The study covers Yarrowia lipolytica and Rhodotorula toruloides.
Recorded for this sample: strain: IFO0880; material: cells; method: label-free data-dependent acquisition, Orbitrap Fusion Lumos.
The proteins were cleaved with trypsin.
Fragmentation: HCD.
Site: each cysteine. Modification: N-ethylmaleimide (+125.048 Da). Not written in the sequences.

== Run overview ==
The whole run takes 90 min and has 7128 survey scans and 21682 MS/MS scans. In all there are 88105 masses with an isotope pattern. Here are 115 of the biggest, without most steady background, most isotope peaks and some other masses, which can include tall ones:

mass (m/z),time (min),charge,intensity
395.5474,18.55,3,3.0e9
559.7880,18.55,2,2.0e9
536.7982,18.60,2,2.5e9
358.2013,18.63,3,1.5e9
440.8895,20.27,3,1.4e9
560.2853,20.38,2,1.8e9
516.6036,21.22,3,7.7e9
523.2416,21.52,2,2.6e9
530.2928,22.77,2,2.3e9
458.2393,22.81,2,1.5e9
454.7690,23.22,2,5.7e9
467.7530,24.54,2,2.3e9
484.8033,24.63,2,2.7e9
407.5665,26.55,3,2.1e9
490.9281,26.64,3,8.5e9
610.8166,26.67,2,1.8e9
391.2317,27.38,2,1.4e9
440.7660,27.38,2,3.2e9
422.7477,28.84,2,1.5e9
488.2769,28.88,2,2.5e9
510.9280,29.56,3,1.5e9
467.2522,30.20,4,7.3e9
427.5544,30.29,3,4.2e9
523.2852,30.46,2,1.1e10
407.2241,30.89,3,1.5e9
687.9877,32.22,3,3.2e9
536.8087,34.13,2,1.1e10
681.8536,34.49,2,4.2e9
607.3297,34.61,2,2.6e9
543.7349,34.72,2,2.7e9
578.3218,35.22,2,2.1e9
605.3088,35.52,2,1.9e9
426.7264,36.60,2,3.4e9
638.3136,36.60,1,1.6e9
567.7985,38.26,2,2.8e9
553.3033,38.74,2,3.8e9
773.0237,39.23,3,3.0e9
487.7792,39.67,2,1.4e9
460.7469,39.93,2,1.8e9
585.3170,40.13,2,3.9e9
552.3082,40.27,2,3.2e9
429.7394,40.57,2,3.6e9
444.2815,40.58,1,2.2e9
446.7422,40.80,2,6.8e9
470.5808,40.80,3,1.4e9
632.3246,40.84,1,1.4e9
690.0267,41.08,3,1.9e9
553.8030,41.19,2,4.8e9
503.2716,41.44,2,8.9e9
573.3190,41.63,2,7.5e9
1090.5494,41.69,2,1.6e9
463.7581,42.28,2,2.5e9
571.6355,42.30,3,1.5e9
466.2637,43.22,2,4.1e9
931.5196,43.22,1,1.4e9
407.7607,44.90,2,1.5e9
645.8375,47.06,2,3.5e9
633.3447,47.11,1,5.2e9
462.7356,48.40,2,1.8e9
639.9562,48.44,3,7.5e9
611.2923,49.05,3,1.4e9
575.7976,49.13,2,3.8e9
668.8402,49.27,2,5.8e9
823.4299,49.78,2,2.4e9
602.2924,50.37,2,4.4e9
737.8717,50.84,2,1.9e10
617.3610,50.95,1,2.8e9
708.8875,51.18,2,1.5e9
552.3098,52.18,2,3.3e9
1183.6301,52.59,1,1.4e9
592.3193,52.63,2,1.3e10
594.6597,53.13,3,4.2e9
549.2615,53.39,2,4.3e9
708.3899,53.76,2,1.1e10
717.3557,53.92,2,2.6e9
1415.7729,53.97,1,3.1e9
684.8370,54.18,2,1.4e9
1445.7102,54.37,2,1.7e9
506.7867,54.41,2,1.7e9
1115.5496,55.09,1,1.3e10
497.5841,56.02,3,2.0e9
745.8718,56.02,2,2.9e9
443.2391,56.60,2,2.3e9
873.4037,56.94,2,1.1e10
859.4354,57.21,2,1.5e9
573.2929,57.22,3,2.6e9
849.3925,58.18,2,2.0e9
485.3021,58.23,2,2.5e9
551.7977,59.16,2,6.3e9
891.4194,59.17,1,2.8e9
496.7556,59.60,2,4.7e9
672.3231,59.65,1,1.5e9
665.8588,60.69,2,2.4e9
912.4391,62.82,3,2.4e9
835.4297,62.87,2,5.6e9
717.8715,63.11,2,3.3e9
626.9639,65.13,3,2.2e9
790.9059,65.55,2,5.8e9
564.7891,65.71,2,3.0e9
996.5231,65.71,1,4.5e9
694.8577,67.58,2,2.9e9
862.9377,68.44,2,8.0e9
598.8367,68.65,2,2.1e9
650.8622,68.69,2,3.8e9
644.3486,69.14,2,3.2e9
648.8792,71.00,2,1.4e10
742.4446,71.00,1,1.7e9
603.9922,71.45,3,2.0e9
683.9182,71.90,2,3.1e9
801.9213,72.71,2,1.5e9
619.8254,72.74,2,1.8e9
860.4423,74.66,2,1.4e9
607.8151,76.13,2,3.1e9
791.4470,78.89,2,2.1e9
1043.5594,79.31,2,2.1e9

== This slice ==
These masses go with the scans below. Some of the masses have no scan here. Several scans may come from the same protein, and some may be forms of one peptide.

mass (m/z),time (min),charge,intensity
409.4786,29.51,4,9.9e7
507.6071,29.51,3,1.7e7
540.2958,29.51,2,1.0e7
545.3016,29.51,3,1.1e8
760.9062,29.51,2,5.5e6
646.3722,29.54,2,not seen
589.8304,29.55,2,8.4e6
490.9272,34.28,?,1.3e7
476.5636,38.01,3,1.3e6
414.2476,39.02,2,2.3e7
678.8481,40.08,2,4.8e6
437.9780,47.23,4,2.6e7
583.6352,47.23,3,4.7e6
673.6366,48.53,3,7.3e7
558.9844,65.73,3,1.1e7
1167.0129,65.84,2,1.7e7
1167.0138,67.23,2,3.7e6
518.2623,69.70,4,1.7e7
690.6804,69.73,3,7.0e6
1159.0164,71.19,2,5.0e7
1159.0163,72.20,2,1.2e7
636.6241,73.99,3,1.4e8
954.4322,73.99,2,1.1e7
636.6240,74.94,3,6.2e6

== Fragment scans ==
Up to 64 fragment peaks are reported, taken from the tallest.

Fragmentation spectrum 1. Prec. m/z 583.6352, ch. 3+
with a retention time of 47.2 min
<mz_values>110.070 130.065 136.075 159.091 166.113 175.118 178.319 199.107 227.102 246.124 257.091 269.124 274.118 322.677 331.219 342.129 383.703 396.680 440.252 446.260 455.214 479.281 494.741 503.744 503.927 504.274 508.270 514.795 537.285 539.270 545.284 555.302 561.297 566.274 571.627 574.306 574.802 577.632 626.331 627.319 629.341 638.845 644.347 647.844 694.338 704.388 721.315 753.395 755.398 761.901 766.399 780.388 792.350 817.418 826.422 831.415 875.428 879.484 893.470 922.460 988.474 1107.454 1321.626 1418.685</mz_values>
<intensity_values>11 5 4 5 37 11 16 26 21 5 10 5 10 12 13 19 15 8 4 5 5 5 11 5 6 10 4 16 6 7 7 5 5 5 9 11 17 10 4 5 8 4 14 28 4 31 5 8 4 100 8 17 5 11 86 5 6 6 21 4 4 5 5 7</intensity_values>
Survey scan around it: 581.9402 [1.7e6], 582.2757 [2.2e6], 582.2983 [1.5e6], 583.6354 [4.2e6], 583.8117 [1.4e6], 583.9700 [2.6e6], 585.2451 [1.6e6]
Peak annotations:
110.070  imm(H)
166.113  y2²⁺
175.118  y1
199.107  a2
227.102  b2
322.677  y5²⁺
331.219  y2
342.129  b3
396.680  b7²⁺
455.214  b4
479.281  y8²⁺
494.741  b9-H2O²⁺
503.744  b9²⁺
508.270  y13³⁺
514.795  y9²⁺
577.632  p-H2O³⁺
626.331  y5-H2O
627.319  y5-NH3
638.845  y11-H2O²⁺
644.347  y5
647.844  y11²⁺
704.388  y12²⁺
721.315  b6
753.395  y13-NH3²⁺
761.901  y13²⁺
792.350  b7
817.418  y14-H2O²⁺
826.422  y14²⁺
988.474  b9-H2O
1418.685  b13
Putative IDs:
* PEDLEHALTVPTDRR	0.99
Source protein: Ammonium-dependent carbamoyl phosphate synthetase (RHTO0S_01e12508g, A0A061AEN9)

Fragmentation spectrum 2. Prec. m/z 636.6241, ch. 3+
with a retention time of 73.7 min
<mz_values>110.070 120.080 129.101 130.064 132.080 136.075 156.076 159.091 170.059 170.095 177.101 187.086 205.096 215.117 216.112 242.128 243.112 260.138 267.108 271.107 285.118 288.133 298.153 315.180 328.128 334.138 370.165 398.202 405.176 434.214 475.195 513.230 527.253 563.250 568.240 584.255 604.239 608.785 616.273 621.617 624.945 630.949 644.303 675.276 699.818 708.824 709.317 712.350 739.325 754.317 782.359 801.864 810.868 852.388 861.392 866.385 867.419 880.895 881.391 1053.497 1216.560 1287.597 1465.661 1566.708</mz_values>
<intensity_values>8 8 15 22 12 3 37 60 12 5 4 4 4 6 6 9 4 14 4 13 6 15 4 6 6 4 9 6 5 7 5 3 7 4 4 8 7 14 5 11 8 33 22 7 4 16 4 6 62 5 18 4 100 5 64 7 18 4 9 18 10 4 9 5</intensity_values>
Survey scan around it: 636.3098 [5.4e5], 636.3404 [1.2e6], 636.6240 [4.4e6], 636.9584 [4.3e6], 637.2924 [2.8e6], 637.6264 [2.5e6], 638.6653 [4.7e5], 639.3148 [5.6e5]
Peak annotations:
110.070  imm(H)
120.080  imm(F)
136.075  imm(Y)
156.076  y1
159.091  imm(W)
177.101  internal-GF-CO
205.096  internal-GF
260.138  a2
267.108  y2-H2O
285.118  y2
288.133  b2
315.180  internal-WK
334.138  internal-GFE
370.165  y6²⁺
398.202  y3
405.176  internal-GFEA
434.214  y7²⁺
513.230  y4
527.253  y8²⁺
584.255  internal-PEDLE
608.785  y9²⁺
630.949  p-NH3³⁺
644.303  y10²⁺
699.818  y11-H2O²⁺
708.824  y11²⁺
739.325  y6
782.359  y12²⁺
801.864  y13-H2O²⁺
810.868  y13²⁺
852.388  y14-H2O²⁺
861.392  y14²⁺
867.419  y7
1053.497  y8
1216.560  y9
1287.597  y10
Putative IDs:
* WTGFEAYWKPEDLEH	0.99
Source protein: Ammonium-dependent carbamoyl phosphate synthetase (RHTO0S_01e12508g, A0A061AEN9)

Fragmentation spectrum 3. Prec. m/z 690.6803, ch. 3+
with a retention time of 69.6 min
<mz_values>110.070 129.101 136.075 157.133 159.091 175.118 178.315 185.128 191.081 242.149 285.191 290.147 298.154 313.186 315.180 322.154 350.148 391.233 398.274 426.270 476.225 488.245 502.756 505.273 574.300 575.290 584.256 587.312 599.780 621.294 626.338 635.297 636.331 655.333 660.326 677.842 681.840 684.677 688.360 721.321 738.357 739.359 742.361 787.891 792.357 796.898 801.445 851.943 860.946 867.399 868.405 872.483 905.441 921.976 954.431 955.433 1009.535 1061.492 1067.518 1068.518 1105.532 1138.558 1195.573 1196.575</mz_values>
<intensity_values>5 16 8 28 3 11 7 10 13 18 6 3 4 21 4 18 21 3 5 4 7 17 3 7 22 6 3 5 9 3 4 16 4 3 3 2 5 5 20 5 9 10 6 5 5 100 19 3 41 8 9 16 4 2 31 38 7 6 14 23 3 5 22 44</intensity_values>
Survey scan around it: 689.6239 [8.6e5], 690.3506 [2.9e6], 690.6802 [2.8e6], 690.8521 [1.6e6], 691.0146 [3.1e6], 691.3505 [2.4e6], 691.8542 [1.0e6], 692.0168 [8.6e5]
Peak annotations:
110.070  imm(H)
136.075  imm(Y)
157.133  internal-AL-CO
159.091  imm(W)
175.118  y1
185.128  internal-AL
290.147  y2
315.180  internal-WK
322.154  a2
350.148  b2
488.245  y4
505.273  y9²⁺
574.300  y15³⁺
575.290  b4
584.256  internal-PEDLE
587.312  y5
599.780  b9²⁺
626.338  y11²⁺
635.297  b10²⁺
684.677  p-H2O³⁺
688.360  y6
739.359  y13-H2O²⁺
742.361  b12²⁺
787.891  y14-H2O²⁺
796.898  y14²⁺
801.445  y7
851.943  y15-H2O²⁺
860.946  y15²⁺
872.483  y8
1009.535  y9
1061.492  b8
Putative IDs:
* YWKPEDLEHALTVPTDR	0.99
Source protein: Ammonium-dependent carbamoyl phosphate synthetase (RHTO0S_01e12508g, A0A061AEN9)

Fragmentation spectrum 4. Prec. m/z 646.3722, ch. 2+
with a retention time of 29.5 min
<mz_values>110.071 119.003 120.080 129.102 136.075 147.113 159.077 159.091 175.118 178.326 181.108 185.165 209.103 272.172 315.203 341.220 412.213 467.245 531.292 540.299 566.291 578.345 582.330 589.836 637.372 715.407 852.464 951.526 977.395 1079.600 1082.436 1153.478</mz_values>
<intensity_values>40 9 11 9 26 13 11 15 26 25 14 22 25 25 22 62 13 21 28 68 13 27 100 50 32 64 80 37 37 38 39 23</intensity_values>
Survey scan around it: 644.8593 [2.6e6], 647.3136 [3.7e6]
Peak annotations:
110.071  imm(H)
120.080  imm(F)
129.102  y1-H2O
147.113  y1
185.165  a2
341.220  b3
540.299  y8²⁺
578.345  y4
589.836  y9²⁺
637.372  p-H2O²⁺
715.407  y5
852.464  y6
951.526  y7
1079.600  y8
Putative IDs:
* IVQVHHQFRK	0.99
Source protein: Ammonium-dependent carbamoyl phosphate synthetase (RHTO0S_01e12508g, A0A061AEN9)

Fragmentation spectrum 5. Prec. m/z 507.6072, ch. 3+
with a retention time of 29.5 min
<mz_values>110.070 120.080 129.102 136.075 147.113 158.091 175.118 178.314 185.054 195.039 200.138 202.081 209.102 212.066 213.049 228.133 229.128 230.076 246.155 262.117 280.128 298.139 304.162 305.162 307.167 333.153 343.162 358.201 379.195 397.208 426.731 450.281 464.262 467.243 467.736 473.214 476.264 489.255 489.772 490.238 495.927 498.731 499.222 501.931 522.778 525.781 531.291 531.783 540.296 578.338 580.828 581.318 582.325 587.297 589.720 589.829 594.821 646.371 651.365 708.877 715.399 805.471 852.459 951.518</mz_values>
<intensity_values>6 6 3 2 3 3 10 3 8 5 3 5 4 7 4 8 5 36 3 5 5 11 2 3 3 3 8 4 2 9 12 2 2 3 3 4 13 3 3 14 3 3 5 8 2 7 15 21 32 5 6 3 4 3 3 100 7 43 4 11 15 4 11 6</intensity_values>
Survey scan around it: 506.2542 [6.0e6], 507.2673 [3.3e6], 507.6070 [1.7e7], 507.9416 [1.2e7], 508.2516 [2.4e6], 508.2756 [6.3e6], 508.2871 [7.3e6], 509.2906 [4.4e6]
Relative to scan 4, the neutral mass is about 229.07 Da heavier. The peaks in common include scan 4's y1, y4, y5, y6, y7, y8²⁺ and y9²⁺.
Peak annotations:
110.070  imm(H)
120.080  imm(F)
129.102  y1-H2O
147.113  y1
200.138  internal-NI-CO
202.081  a2
212.066  b2-H2O
213.049  b2-NH3
228.133  internal-NI
230.076  b2
343.162  b3
358.201  y5²⁺
426.731  y6²⁺
450.281  y3
464.262  internal-VQVH
476.264  y7²⁺
501.931  p-NH3³⁺
531.783  y8-NH3²⁺
540.296  y8²⁺
578.338  y4
581.318  y9-NH3²⁺
589.829  y9²⁺
646.371  y10²⁺
715.399  y5
852.459  y6
951.518  y7
Putative IDs:
* DNIVQVHHQFRK	0.99
Source protein: Ammonium-dependent carbamoyl phosphate synthetase (RHTO0S_01e12508g, A0A061AEN9)

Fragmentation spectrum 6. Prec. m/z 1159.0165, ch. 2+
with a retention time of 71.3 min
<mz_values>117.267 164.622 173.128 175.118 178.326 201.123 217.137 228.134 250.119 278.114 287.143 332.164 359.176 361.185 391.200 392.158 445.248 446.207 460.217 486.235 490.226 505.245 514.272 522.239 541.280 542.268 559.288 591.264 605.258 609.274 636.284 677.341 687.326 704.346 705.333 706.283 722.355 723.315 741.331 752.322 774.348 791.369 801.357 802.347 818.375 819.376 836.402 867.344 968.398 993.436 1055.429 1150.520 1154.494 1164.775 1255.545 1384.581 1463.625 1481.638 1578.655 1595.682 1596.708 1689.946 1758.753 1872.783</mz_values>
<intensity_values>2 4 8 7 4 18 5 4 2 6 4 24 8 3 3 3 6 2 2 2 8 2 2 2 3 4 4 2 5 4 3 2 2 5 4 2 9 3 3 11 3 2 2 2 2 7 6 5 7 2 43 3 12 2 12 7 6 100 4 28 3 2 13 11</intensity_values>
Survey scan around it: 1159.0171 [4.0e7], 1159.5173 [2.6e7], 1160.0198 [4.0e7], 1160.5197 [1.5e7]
Peak annotations:
173.128  a2
175.118  y1
201.123  b2
228.134  internal-IN
250.119  internal-NY-CO
278.114  internal-NY
332.164  b3
359.176  internal-MIN
361.185  y3
391.200  internal-INY
392.158  internal-NYN
445.248  b4
490.226  y4
522.239  internal-MINY
541.280  b5-H2O
542.268  b5-NH3
559.288  b5
605.258  y5
704.346  b6-H2O
705.333  b6-NH3
722.355  b6
741.331  y13²⁺
752.322  y6
818.375  b7-H2O
819.376  b7-NH3
836.402  b7
867.344  y7
968.398  y8
993.436  y17²⁺
1055.429  y9
1150.520  p-NH3²⁺
1154.494  y10
1255.545  y11
1384.581  y12
1463.625  y13-H2O
1481.638  y13
1578.655  y14-NH3
1595.682  y14
1758.753  y15
1872.783  y16
Putative IDs:
* TVMINYNPETVSTDFDEADR	0.99
Source protein: Ammonium-dependent carbamoyl phosphate synthetase (RHTO0S_01e12508g, A0A061AEN9)

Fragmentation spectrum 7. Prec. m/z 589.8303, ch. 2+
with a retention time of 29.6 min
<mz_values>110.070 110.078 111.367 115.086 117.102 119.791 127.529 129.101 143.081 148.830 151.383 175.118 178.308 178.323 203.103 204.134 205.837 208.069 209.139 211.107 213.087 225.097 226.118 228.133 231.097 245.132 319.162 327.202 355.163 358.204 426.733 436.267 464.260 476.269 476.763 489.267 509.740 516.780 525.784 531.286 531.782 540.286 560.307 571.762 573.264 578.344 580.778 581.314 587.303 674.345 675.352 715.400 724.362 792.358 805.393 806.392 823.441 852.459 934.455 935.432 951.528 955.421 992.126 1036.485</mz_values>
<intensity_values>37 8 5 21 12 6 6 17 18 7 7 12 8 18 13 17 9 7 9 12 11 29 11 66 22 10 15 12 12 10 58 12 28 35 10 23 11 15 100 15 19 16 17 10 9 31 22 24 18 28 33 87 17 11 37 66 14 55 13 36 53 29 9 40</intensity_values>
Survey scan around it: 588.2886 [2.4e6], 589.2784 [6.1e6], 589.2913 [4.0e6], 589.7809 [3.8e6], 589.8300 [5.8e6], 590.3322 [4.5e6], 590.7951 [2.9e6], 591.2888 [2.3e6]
Against scan 4, this peptide measures about 113.08 Da lighter. Shared peaks include scan 4's y4, y5, y6, y7 and y8²⁺. Shifted by that mass: that scan's b3 to 228.133 (b2 here).
Peak annotations:
110.070  imm(H)
129.101  y1-H2O
211.107  b2-NH3
228.133  b2
327.202  b3
358.204  y5²⁺
426.733  y6²⁺
436.267  a4
464.260  b4
476.269  y7²⁺
516.780  b8²⁺
531.782  y8-NH3²⁺
540.286  y8²⁺
578.344  y4
581.314  p-NH3²⁺
715.400  y5
852.459  y6
951.528  y7
Putative IDs:
* VQVHHQFRK	0.99
Source protein: Ammonium-dependent carbamoyl phosphate synthetase (RHTO0S_01e12508g, A0A061AEN9)

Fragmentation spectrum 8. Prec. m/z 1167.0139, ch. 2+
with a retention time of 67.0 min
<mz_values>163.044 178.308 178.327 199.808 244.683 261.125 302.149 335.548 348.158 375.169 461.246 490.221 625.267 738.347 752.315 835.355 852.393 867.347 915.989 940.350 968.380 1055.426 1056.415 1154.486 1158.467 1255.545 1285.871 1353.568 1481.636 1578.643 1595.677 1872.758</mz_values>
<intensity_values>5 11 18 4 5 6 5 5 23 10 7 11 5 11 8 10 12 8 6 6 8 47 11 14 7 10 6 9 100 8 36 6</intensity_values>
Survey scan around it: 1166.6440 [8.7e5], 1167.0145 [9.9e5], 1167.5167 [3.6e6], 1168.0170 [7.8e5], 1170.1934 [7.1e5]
Compared with scan 6, this peptide measures about 15.99 Da heavier. The peaks in common include that scan's y7, y8, y9, y10, y11, y13, y14 and y16. Shifted by that mass: that scan's b3 to 348.158, b4 to 461.246, b6 to 738.347, b7 to 852.393.
Peak annotations:
261.125  internal-M[Oxidation]I
348.158  b3
375.169  internal-M[Oxidation]IN
461.246  b4
490.221  y4
738.347  b6
752.315  y6
835.355  b7-NH3
852.393  b7
867.347  y7
968.380  y8
1055.426  y9
1154.486  y10
1255.545  y11
1481.636  y13
1578.643  y14-NH3
1595.677  y14
1872.758  y16
Putative IDs:
* TVM[Oxidation]INYNPETVSTDFDEADR	0.99
Source protein: Ammonium-dependent carbamoyl phosphate synthetase (RHTO0S_01e12508g, A0A061AEN9)

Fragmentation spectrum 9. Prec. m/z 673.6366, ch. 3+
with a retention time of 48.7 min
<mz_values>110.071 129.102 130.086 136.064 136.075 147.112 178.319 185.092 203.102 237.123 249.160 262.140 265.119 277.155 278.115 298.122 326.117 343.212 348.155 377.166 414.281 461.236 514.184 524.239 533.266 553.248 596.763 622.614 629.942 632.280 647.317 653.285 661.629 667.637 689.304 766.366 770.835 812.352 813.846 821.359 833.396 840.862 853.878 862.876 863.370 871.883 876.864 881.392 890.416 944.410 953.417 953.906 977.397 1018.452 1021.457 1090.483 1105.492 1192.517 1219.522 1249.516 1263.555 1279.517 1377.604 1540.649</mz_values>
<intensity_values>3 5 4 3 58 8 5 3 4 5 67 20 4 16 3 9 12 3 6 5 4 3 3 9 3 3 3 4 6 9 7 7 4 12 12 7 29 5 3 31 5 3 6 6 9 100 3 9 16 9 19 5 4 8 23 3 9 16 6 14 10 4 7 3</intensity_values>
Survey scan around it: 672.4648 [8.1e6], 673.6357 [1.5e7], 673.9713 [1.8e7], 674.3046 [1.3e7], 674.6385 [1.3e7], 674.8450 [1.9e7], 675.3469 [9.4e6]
Peak annotations:
110.071  imm(H)
129.102  y1-H2O
130.086  y1-NH3
136.075  imm(Y)
147.112  y1
185.092  internal-TT-H2O
203.102  internal-TT
237.123  internal-YT-CO
249.160  a2
262.140  y2
265.119  internal-YT
277.155  b2
278.115  internal-YN
377.166  y3
524.239  y4
553.248  y9²⁺
596.763  y10²⁺
632.280  y11²⁺
653.285  y5
667.637  p-H2O³⁺
689.304  y12²⁺
766.366  y6
770.835  y13²⁺
812.352  y14-H2O²⁺
821.359  y14²⁺
862.876  y15-H2O²⁺
863.370  y15-H2O²⁺ 13C
871.883  y15²⁺
881.392  y7
944.410  y16-H2O²⁺
953.417  y16²⁺
1018.452  y8
1105.492  y9
1192.517  y10
1263.555  y11
1377.604  y12
1540.649  y13
Putative IDs:
* LYTTYNASSHDIEFDDK	0.99
Source protein: Ammonium-dependent carbamoyl phosphate synthetase (RHTO0S_01e12508g, A0A061AEN9)

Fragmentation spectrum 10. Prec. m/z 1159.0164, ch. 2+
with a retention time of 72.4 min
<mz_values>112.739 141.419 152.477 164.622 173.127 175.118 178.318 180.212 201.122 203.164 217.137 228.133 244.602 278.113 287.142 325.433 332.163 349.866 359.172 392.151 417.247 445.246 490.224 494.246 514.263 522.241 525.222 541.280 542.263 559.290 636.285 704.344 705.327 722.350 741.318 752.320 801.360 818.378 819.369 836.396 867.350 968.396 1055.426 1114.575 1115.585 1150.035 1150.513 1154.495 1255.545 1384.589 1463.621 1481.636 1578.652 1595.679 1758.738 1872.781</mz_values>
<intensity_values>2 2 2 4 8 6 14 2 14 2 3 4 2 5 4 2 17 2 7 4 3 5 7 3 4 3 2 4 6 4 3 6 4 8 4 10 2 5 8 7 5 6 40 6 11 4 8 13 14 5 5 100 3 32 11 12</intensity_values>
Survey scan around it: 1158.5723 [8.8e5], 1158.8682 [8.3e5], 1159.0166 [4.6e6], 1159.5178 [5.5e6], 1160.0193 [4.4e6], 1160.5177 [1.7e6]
Same precursor as scan 6. Shared peaks include that scan's y10, y11, y12, y13, y13²⁺, y14, y15 and y16.
Peak annotations:
173.127  a2
175.118  y1
201.122  b2
228.133  internal-IN
278.113  internal-NY
332.163  b3
359.172  internal-MIN
445.246  b4
490.224  y4
541.280  b5-H2O
542.263  b5-NH3
559.290  b5
704.344  b6-H2O
705.327  b6-NH3
722.350  b6
741.318  y13²⁺
752.320  y6
818.378  b7-H2O
819.369  b7-NH3
836.396  b7
867.350  y7
968.396  y8
1055.426  y9
1150.513  p-NH3²⁺
1154.495  y10
1255.545  y11
1384.589  y12
1463.621  y13-H2O
1481.636  y13
1578.652  y14-NH3
1595.679  y14
1758.738  y15
1872.781  y16
Putative IDs:
* TVMINYNPETVSTDFDEADR	0.99
Source protein: Ammonium-dependent carbamoyl phosphate synthetase (RHTO0S_01e12508g, A0A061AEN9)

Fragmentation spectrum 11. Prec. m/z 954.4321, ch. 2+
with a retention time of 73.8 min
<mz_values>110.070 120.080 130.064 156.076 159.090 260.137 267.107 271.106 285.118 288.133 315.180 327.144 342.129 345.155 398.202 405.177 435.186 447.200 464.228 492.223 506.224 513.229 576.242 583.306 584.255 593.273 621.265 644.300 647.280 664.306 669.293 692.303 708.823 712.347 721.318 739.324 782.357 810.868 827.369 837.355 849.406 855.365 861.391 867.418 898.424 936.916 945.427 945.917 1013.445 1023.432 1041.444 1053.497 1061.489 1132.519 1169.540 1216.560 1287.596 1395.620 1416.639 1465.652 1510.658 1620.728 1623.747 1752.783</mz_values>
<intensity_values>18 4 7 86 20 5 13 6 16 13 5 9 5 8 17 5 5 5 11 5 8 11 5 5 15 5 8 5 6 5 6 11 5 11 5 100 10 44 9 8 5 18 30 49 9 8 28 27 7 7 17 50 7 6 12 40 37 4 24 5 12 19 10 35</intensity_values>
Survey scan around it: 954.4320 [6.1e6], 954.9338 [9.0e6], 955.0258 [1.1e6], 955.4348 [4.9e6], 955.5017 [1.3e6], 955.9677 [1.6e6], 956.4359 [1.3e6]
Same neutral mass as scan 2, in a different charge state and at about the same time. Shared peaks include that scan's y8, y9, y10, y10²⁺, y11²⁺, y12²⁺, y13²⁺ and y14²⁺.
Peak annotations:
110.070  imm(H)
120.080  imm(F)
156.076  y1
159.090  imm(W)
260.137  a2
267.107  y2-H2O
285.118  y2
288.133  b2
315.180  internal-WK
327.144  b3-H2O
342.129  internal-PED
345.155  b3
398.202  y3
405.177  internal-GFEA
435.186  internal-TGFE
464.228  a4
492.223  b4
513.229  y4
584.255  internal-PEDLE
593.273  a5
621.265  b5
644.300  y10²⁺
664.306  a6
692.303  b6
708.823  y11²⁺
721.318  y6-H2O
739.324  y6
782.357  y12²⁺
810.868  y13²⁺
827.369  a7
837.355  b7-H2O
849.406  y7-H2O
855.365  b7
861.391  y14²⁺
867.418  y7
945.427  p-H2O²⁺
945.917  p-NH3²⁺
1013.445  a8
1023.432  b8-H2O
1041.444  b8
1053.497  y8
1169.540  b9
1216.560  y9
1287.596  y10
1416.639  y11
1510.658  b12
1620.728  y13
1623.747  b13
1752.783  b14
Putative IDs:
* WTGFEAYWKPEDLEH	0.99
Source protein: Ammonium-dependent carbamoyl phosphate synthetase (RHTO0S_01e12508g, A0A061AEN9)

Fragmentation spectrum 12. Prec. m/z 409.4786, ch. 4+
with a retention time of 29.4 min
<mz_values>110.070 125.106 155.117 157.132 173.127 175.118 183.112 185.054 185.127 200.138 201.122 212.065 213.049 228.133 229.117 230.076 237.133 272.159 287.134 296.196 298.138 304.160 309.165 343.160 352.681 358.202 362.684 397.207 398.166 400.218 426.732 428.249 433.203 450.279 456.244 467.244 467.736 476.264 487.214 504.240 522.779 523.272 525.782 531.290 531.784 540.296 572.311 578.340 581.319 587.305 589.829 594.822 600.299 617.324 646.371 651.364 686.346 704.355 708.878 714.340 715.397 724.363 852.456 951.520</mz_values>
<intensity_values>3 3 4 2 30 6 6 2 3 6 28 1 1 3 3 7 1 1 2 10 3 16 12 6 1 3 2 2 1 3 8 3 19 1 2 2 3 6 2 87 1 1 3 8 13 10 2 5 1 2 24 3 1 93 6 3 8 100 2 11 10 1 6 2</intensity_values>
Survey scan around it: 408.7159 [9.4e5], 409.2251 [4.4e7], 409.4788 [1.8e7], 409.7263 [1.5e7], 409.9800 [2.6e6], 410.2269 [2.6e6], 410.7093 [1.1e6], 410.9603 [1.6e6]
Peak annotations:
110.070  imm(H)
201.122  a2
229.117  b2
343.160  b3
358.202  y5²⁺
426.732  y6²⁺
428.249  a4
450.279  y3
456.244  b4
476.264  y7²⁺
531.784  y8-NH3²⁺
540.296  y8²⁺
578.340  y4
581.319  y9-NH3²⁺
589.829  y9²⁺
646.371  y10²⁺
715.397  y5
852.456  y6
951.520  y7
Putative IDs:
* LDNIVQVHHQFRK picked at isotope +1	0.99
Source protein: Ammonium-dependent carbamoyl phosphate synthetase (RHTO0S_01e12508g, A0A061AEN9)

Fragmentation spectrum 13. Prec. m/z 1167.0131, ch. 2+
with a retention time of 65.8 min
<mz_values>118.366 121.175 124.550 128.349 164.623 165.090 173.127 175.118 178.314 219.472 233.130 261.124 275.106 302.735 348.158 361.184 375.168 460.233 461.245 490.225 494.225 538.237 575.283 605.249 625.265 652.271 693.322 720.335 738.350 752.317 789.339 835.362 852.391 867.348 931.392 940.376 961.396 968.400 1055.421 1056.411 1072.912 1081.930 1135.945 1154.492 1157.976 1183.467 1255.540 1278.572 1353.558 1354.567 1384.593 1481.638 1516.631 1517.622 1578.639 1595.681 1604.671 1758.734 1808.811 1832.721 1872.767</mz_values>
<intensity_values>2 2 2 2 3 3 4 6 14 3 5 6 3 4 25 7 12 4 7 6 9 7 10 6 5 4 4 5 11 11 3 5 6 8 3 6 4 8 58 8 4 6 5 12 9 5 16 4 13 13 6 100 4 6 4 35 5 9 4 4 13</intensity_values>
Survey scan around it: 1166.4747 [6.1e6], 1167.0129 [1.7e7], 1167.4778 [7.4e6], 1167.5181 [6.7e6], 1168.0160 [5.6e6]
The same precursor as scan 8. The peaks in common include scan 8's y7, y8, y9, y10, y11, y13, y14 and y16.
Peak annotations:
173.127  a2
175.118  y1
233.130  internal-M[Oxidation]I-CO
261.124  internal-M[Oxidation]I
348.158  b3
361.184  y3
375.168  internal-M[Oxidation]IN
461.245  b4
490.225  y4
575.283  b5
605.249  y5
720.335  b6-H2O
738.350  b6
752.317  y6
789.339  y14-H2O²⁺
835.362  b7-NH3
852.391  b7
867.348  y7
968.400  y8
1055.421  y9
1154.492  y10
1255.540  y11
1384.593  y12
1481.638  y13
1578.639  y14-NH3
1595.681  y14
1758.734  y15
1872.767  y16
Putative IDs:
* TVM[Oxidation]INYNPETVSTDFDEADR	0.99
Source protein: Ammonium-dependent carbamoyl phosphate synthetase (RHTO0S_01e12508g, A0A061AEN9)
Apparently also in the isolation window: GIGDGTCSYGLQDGEEMSMEK [z=2] - y4 494.225, y5 625.265, y8 940.376, y12 1353.558, y13 1516.631

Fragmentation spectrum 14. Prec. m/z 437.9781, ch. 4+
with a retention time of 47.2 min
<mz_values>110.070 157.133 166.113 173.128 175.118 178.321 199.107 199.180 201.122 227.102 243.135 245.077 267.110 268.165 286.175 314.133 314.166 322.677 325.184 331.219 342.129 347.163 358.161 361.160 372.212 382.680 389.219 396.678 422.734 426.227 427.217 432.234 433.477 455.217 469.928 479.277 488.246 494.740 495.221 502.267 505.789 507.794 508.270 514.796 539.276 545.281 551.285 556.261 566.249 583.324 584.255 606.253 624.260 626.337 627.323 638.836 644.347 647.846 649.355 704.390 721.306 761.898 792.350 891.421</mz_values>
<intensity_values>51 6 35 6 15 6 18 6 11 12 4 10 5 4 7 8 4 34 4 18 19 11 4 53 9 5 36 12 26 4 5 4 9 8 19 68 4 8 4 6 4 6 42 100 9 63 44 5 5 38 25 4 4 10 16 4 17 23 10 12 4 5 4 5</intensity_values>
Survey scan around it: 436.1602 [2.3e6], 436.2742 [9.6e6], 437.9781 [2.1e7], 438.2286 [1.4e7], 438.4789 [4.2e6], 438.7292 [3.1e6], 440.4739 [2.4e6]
Same neutral mass as scan 1, in a different charge state and at about the same time. Recurring here: scan 1's y5, y5²⁺, y8²⁺, y9²⁺, y11²⁺, y12²⁺, y13²⁺ and y13³⁺.
Peak annotations:
110.070  imm(H)
166.113  y2²⁺
173.128  internal-TV-CO
175.118  y1
199.107  a2
201.122  internal-TV
227.102  b2
243.135  internal-LE
245.077  internal-ED
267.110  internal-EH
268.165  internal-ALT-H2O
286.175  internal-ALT
314.133  a3
314.166  y5-NH3²⁺
322.677  y5²⁺
331.219  y2
342.129  b3
358.161  internal-EDL
361.160  b6²⁺
372.212  y6²⁺
389.219  y10³⁺
396.678  b7²⁺
422.734  y7²⁺
427.217  a4
432.234  y11³⁺
433.477  p-H2O⁴⁺
455.217  b4
469.928  y12³⁺
479.277  y8²⁺
494.740  b9-H2O²⁺
495.221  internal-DLEH
505.789  y9-H2O²⁺
508.270  y13³⁺
514.796  y9²⁺
551.285  y14³⁺
556.261  a5
566.249  b5-H2O
583.324  y10²⁺
584.255  b5
626.337  y5-H2O
627.323  y5-NH3
638.836  y11-H2O²⁺
644.347  y5
647.846  y11²⁺
704.390  y12²⁺
761.898  y13²⁺
792.350  b7
Putative IDs:
* PEDLEHALTVPTDRR	0.99
Source protein: Ammonium-dependent carbamoyl phosphate synthetase (RHTO0S_01e12508g, A0A061AEN9)

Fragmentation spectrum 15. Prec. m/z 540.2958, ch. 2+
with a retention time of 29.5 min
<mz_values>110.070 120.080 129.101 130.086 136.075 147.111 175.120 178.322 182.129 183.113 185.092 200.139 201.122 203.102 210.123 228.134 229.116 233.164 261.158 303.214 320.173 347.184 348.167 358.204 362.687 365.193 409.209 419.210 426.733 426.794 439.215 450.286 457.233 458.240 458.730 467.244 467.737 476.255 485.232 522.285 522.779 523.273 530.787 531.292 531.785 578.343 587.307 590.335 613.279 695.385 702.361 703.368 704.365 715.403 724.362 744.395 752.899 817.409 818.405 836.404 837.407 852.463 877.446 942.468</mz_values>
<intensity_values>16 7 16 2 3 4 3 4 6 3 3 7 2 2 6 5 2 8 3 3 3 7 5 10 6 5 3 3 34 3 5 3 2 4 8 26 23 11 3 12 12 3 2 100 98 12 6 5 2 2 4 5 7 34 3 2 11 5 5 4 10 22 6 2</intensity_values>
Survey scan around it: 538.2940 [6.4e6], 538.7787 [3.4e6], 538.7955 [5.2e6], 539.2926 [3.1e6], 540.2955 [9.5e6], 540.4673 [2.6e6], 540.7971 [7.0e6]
Against scan 7, this peptide measures about 99.07 Da lighter. Shared peaks include scan 7's y4, y5, y5²⁺, y6 and y6²⁺. Shifted by that mass, divided by the ion's charge: scan 7's b3 to 228.134 (b2 here), b4 to 365.193 (b3 here), b8²⁺ to 467.244 (b7²⁺ here).
Peak annotations:
110.070  imm(H)
120.080  imm(F)
129.101  y1-H2O
130.086  y1-NH3
147.111  y1
200.139  a2
210.123  b2-H2O
228.134  b2
303.214  y2
347.184  b3-H2O
348.167  b3-NH3
358.204  y5²⁺
365.193  b3
426.733  y6²⁺
450.286  y3
458.240  b7-H2O²⁺
458.730  b7-NH3²⁺
467.244  b7²⁺
485.232  b4-NH3
531.292  p-H2O²⁺
531.785  p-NH3²⁺
578.343  y4
613.279  b5-NH3
715.403  y5
852.463  y6
Putative IDs:
* QVHHQFRK	0.99
Source protein: Ammonium-dependent carbamoyl phosphate synthetase (RHTO0S_01e12508g, A0A061AEN9)

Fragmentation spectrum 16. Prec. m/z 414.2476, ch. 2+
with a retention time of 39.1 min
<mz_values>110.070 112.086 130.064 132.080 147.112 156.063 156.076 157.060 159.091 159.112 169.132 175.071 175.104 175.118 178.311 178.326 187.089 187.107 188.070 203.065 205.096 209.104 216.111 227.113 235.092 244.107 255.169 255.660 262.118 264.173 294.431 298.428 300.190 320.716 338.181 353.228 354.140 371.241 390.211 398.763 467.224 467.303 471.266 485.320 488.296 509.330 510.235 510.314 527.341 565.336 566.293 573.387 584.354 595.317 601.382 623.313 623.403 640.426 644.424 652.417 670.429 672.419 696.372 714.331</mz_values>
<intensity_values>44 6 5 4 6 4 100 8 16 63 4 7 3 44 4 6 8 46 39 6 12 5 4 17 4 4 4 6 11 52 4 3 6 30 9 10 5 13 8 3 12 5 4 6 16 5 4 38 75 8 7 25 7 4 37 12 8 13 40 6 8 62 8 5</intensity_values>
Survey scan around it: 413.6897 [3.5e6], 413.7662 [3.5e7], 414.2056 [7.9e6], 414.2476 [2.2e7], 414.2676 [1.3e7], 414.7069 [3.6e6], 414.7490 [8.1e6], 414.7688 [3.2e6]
Peak annotations:
110.070  imm(H)
112.086  imm(R-NH3)
156.076  y1
209.104  y2-H2O
227.113  y2
471.266  b4-NH3
488.296  b4
573.387  a5
584.354  b5-NH3
601.382  b5
644.424  a6
672.419  b6
Putative IDs:
* RLFAIAH	0.70
Source protein: Ammonium-dependent carbamoyl phosphate synthetase (RHTO0S_01e12508g, A0A061AEN9), if the peptide is right

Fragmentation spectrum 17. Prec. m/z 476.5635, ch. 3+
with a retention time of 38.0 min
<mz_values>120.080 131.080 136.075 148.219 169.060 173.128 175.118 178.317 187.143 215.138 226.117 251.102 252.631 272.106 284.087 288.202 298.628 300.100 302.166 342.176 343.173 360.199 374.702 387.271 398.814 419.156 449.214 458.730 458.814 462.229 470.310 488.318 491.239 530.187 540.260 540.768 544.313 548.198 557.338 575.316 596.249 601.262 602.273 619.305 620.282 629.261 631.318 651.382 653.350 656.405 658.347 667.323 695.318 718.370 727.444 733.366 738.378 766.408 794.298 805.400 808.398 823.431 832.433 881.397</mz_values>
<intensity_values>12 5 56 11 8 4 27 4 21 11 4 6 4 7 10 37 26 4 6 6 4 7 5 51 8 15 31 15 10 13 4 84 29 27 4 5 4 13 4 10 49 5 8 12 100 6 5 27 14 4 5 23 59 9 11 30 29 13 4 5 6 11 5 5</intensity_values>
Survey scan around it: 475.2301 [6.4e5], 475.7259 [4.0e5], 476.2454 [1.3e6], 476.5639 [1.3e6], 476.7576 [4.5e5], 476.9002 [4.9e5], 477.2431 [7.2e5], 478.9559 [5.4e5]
Peak annotations:
136.075  imm(Y)
175.118  y1
298.628  b4²⁺
343.173  y3-NH3
360.199  y3
449.214  b3
491.239  y4
596.249  b4
602.273  y5-H2O
620.282  y5
631.318  b5-CH4SO
667.323  a5
695.318  b5
733.366  y6
808.398  b6
832.433  y7
Putative IDs:
* REYM[Oxidation]VIEMNAR	0.99
Source protein: Ammonium-dependent carbamoyl phosphate synthetase (RHTO0S_01e12508g, A0A061AEN9)

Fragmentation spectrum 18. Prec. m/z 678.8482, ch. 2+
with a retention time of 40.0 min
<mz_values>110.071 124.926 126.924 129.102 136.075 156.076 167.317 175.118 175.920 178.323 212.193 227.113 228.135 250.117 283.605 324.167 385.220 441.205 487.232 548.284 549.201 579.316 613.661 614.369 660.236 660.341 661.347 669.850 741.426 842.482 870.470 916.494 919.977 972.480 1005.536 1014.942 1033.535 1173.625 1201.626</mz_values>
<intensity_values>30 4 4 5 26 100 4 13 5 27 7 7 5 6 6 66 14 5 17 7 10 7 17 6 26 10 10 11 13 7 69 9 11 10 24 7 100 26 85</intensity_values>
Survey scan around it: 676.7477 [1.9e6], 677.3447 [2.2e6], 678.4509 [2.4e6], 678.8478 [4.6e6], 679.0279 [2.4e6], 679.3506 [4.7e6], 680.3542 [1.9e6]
Peak annotations:
110.071  imm(H)
136.075  imm(Y)
156.076  y1
227.113  y2
324.167  y3
385.220  b3
487.232  y4
669.850  p-H2O²⁺
741.426  b7
870.470  b8
972.480  y9
1005.536  a9
1033.535  b9
1173.625  a11
1201.626  b11
Putative IDs:
* RIDTLAAEYPAH	0.99
Source protein: Ammonium-dependent carbamoyl phosphate synthetase (RHTO0S_01e12508g, A0A061AEN9)

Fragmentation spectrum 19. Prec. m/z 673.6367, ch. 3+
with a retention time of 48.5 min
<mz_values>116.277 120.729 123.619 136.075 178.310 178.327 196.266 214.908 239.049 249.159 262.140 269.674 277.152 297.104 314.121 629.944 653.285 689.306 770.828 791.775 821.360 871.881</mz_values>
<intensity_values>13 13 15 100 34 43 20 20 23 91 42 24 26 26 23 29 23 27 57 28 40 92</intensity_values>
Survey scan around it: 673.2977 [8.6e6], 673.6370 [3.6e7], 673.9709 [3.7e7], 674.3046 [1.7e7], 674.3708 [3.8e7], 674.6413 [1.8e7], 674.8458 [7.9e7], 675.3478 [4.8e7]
Same precursor as scan 9 and at about the same time. Shared peaks include that scan's b2, y2, y5, y12²⁺, y13²⁺, y14²⁺ and y15²⁺.
Peak annotations:
136.075  imm(Y)
249.159  a2
262.140  y2
277.152  b2
653.285  y5
689.306  y12²⁺
770.828  y13²⁺
821.360  y14²⁺
871.881  y15²⁺
Putative IDs:
* LYTTYNASSHDIEFDDK	0.90
Source protein: Ammonium-dependent carbamoyl phosphate synthetase (RHTO0S_01e12508g, A0A061AEN9)

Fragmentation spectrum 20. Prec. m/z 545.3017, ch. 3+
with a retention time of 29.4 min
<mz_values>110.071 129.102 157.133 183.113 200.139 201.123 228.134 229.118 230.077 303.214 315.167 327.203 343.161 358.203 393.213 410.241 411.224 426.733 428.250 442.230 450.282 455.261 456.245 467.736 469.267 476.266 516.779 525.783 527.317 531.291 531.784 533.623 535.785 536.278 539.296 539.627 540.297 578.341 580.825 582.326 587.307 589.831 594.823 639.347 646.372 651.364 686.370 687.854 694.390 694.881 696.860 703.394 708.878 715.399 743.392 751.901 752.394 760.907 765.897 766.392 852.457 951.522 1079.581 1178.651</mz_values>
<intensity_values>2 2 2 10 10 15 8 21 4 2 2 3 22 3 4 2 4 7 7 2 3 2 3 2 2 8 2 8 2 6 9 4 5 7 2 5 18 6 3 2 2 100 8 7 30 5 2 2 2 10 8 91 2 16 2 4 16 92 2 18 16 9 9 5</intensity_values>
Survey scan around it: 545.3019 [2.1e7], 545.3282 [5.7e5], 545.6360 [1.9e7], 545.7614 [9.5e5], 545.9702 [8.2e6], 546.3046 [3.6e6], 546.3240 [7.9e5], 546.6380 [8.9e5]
Compared with scan 5, the neutral mass is about 113.08 Da heavier. The two peak together, so the shorter may have broken off the longer in the ion source. The peaks in common include that scan's y5²⁺, y6, y6²⁺, y7, y7²⁺, y8²⁺, y9²⁺ and y10²⁺. Moved by the same mass: that scan's b2 to 343.161 (b3 here), b3 to 456.245 (b4 here).
Peak annotations:
110.071  imm(H)
129.102  y1-H2O
200.139  internal-NI-CO
201.123  a2
228.134  internal-NI
229.118  b2
230.077  internal-DN
303.214  y2
315.167  a3
327.203  internal-NIV
343.161  b3
358.203  y5²⁺
426.733  y6²⁺
428.250  a4
442.230  internal-DNIV
450.282  y3
455.261  internal-NIVQ
456.245  b4
469.267  y11³⁺
476.266  y7²⁺
531.784  y8-NH3²⁺
539.296  p-H2O³⁺
539.627  p-NH3³⁺
540.297  y8²⁺
578.341  y4
589.831  y9²⁺
646.372  y10²⁺
694.881  y11-NH3²⁺
703.394  y11²⁺
715.399  y5
751.901  y12-H2O²⁺
752.394  y12-NH3²⁺
760.907  y12²⁺
852.457  y6
951.522  y7
1079.581  y8
1178.651  y9
Putative IDs:
* LDNIVQVHHQFRK	0.99
Source protein: Ammonium-dependent carbamoyl phosphate synthetase (RHTO0S_01e12508g, A0A061AEN9)

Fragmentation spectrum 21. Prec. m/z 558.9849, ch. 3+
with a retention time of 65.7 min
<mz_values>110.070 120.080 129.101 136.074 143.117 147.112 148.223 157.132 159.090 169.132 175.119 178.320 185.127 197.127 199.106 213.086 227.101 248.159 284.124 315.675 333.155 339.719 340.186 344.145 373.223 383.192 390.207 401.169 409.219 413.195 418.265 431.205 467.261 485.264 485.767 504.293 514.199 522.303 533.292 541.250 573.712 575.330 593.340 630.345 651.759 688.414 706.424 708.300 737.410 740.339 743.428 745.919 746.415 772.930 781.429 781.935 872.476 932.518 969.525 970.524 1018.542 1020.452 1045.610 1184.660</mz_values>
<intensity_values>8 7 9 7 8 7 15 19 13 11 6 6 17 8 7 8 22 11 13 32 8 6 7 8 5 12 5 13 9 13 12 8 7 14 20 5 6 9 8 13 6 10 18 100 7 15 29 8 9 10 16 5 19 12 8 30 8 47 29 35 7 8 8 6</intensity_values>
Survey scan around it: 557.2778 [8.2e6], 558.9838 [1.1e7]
Peak annotations:
110.070  imm(H)
129.101  y1-H2O
147.112  y1
157.132  a2
185.127  b2
199.106  internal-PE-CO
213.086  internal-PN[Deamidated]
227.101  internal-PE
248.159  y2
284.124  internal-PN[Deamidated]A
315.675  y6²⁺
340.186  internal-LPE
383.192  internal-PN[Deamidated]AV
409.219  internal-LGHT
418.265  y4
485.264  y9²⁺
533.292  y5
575.330  b6-H2O
593.340  b6
630.345  y6
688.414  b7-H2O
706.424  b7
743.428  y7
745.919  y14²⁺
781.429  y15²⁺
872.476  y8
932.518  b9
969.525  y9
970.524  y9 13C
1045.610  b10
Putative IDs:
* IALGHTLPELPN[Deamidated]AVTK	0.99
Source protein: Ammonium-dependent carbamoyl phosphate synthetase (RHTO0S_01e12508g, A0A061AEN9)

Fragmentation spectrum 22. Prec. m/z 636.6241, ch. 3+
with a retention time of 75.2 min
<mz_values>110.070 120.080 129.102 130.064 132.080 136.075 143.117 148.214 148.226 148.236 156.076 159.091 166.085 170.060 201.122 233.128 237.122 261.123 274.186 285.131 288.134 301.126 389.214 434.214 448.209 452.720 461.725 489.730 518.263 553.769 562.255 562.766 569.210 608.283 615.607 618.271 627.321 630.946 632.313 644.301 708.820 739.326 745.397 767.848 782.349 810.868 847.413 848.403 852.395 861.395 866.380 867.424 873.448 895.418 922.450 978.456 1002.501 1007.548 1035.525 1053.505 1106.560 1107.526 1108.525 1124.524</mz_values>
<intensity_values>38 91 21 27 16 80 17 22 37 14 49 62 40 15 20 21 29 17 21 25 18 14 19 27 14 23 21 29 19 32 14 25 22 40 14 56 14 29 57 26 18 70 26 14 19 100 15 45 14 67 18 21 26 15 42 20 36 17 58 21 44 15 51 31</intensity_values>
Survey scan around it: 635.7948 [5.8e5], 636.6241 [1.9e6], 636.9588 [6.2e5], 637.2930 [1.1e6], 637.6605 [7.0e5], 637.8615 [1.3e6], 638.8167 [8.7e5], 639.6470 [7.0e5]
The same precursor as scan 2. Recurring here: that scan's y7, y7²⁺, y8, y10²⁺, y11²⁺, y12²⁺, y13²⁺ and y14²⁺.
Peak annotations:
110.070  imm(H)
120.080  imm(F)
136.075  imm(Y)
156.076  y1
159.091  imm(W)
288.134  b2
434.214  y7²⁺
630.946  p-NH3³⁺
644.301  y10²⁺
708.820  y11²⁺
739.326  y6
782.349  y12²⁺
810.868  y13²⁺
852.395  y14-H2O²⁺
861.395  y14²⁺
867.424  y7
1053.505  y8
Putative IDs:
* WTGFEAYWKPEDLEH	0.99
Source protein: Ammonium-dependent carbamoyl phosphate synthetase (RHTO0S_01e12508g, A0A061AEN9)

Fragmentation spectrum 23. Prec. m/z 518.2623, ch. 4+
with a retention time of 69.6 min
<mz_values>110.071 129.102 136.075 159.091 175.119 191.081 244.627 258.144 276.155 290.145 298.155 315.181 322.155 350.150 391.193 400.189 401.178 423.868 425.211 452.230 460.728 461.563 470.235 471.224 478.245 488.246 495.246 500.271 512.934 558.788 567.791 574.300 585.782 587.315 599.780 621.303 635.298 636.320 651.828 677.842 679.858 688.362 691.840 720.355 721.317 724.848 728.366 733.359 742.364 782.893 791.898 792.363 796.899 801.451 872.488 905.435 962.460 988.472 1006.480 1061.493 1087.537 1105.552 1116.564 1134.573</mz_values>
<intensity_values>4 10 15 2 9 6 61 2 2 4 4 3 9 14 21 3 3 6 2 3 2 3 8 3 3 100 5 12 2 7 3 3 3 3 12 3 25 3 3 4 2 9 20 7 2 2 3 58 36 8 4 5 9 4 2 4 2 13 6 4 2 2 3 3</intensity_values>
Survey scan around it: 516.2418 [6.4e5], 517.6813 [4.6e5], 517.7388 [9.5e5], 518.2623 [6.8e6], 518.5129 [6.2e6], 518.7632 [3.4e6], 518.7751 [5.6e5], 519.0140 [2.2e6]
Same neutral mass as scan 3, at another charge and at about the same time. Shared peaks include that scan's y2, y4, y5, y6, y7, y8, y14²⁺ and y15³⁺.
Peak annotations:
110.071  imm(H)
136.075  imm(Y)
159.091  imm(W)
175.119  y1
244.627  y4²⁺
290.145  y2
315.181  internal-WK
322.155  a2
350.150  b2
391.193  y3
400.189  b9³⁺
401.178  b6-H2O²⁺
423.868  b10³⁺
461.563  b11³⁺
470.235  y4-H2O
471.224  y4-NH3
478.245  b3
488.246  y4
495.246  b12³⁺
574.300  y15³⁺
587.315  y5
599.780  b9²⁺
635.298  b10²⁺
636.320  y16³⁺
688.362  y6
691.840  b11²⁺
721.317  internal-PEDLEH
733.359  b12-H2O²⁺
742.364  b12²⁺
782.893  b13-H2O²⁺
791.898  b13²⁺
796.899  y14²⁺
801.451  y7
872.488  y8
1061.493  b8
Putative IDs:
* YWKPEDLEHALTVPTDR	0.99
Source protein: Ammonium-dependent carbamoyl phosphate synthetase (RHTO0S_01e12508g, A0A061AEN9)

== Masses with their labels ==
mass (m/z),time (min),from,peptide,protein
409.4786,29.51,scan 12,LDNIVQVHHQFRK picked at isotope +1,Ammonium-dependent carbamoyl phosphate synthetase (A0A061AEN9)
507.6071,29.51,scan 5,DNIVQVHHQFRK,Ammonium-dependent carbamoyl phosphate synthetase (A0A061AEN9)
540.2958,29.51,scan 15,QVHHQFRK,Ammonium-dependent carbamoyl phosphate synthetase (A0A061AEN9)
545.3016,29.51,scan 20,LDNIVQVHHQFRK,Ammonium-dependent carbamoyl phosphate synthetase (A0A061AEN9)
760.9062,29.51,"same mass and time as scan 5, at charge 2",DNIVQVHHQFRK,Ammonium-dependent carbamoyl phosphate synthetase (A0A061AEN9)
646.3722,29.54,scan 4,IVQVHHQFRK,Ammonium-dependent carbamoyl phosphate synthetase (A0A061AEN9)
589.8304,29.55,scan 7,VQVHHQFRK,Ammonium-dependent carbamoyl phosphate synthetase (A0A061AEN9)
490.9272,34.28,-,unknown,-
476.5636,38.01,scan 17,REYM[Oxidation]VIEMNAR,Ammonium-dependent carbamoyl phosphate synthetase (A0A061AEN9)
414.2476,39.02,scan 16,RLFAIAH (uncertain),"Ammonium-dependent carbamoyl phosphate synthetase (A0A061AEN9), if the peptide is right"
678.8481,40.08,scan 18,RIDTLAAEYPAH,Ammonium-dependent carbamoyl phosphate synthetase (A0A061AEN9)
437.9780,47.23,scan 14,PEDLEHALTVPTDRR,Ammonium-dependent carbamoyl phosphate synthetase (A0A061AEN9)
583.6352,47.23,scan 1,PEDLEHALTVPTDRR,Ammonium-dependent carbamoyl phosphate synthetase (A0A061AEN9)
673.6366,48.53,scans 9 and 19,LYTTYNASSHDIEFDDK,Ammonium-dependent carbamoyl phosphate synthetase (A0A061AEN9)
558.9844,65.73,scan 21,IALGHTLPELPN[Deamidated]AVTK,Ammonium-dependent carbamoyl phosphate synthetase (A0A061AEN9)
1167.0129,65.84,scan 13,TVM[Oxidation]INYNPETVSTDFDEADR,Ammonium-dependent carbamoyl phosphate synthetase (A0A061AEN9)
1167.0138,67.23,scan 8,TVM[Oxidation]INYNPETVSTDFDEADR,Ammonium-dependent carbamoyl phosphate synthetase (A0A061AEN9)
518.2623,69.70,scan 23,YWKPEDLEHALTVPTDR,Ammonium-dependent carbamoyl phosphate synthetase (A0A061AEN9)
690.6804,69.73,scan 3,YWKPEDLEHALTVPTDR,Ammonium-dependent carbamoyl phosphate synthetase (A0A061AEN9)
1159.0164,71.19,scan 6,TVMINYNPETVSTDFDEADR,Ammonium-dependent carbamoyl phosphate synthetase (A0A061AEN9)
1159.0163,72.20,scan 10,TVMINYNPETVSTDFDEADR,Ammonium-dependent carbamoyl phosphate synthetase (A0A061AEN9)
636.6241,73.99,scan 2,WTGFEAYWKPEDLEH,Ammonium-dependent carbamoyl phosphate synthetase (A0A061AEN9)
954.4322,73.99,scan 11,WTGFEAYWKPEDLEH,Ammonium-dependent carbamoyl phosphate synthetase (A0A061AEN9)
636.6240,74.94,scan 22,WTGFEAYWKPEDLEH,Ammonium-dependent carbamoyl phosphate synthetase (A0A061AEN9)

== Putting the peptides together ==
- Scans 1, 2, 3, 4, 5, 6, 7, 8, 9, 10, 11, 12, 13, 14, 15, 17, 18, 19, 20, 21, 22 and 23: 13 peptides of Ammonium-dependent carbamoyl phosphate synthetase (RHTO0S_01e12508g, A0A061AEN9). These scans cover residues 374-384, 407-422, 486-509, 541-553, 610-621, 625-641 and 677-696 of its 1180 residues. Scan 16 may belong here too.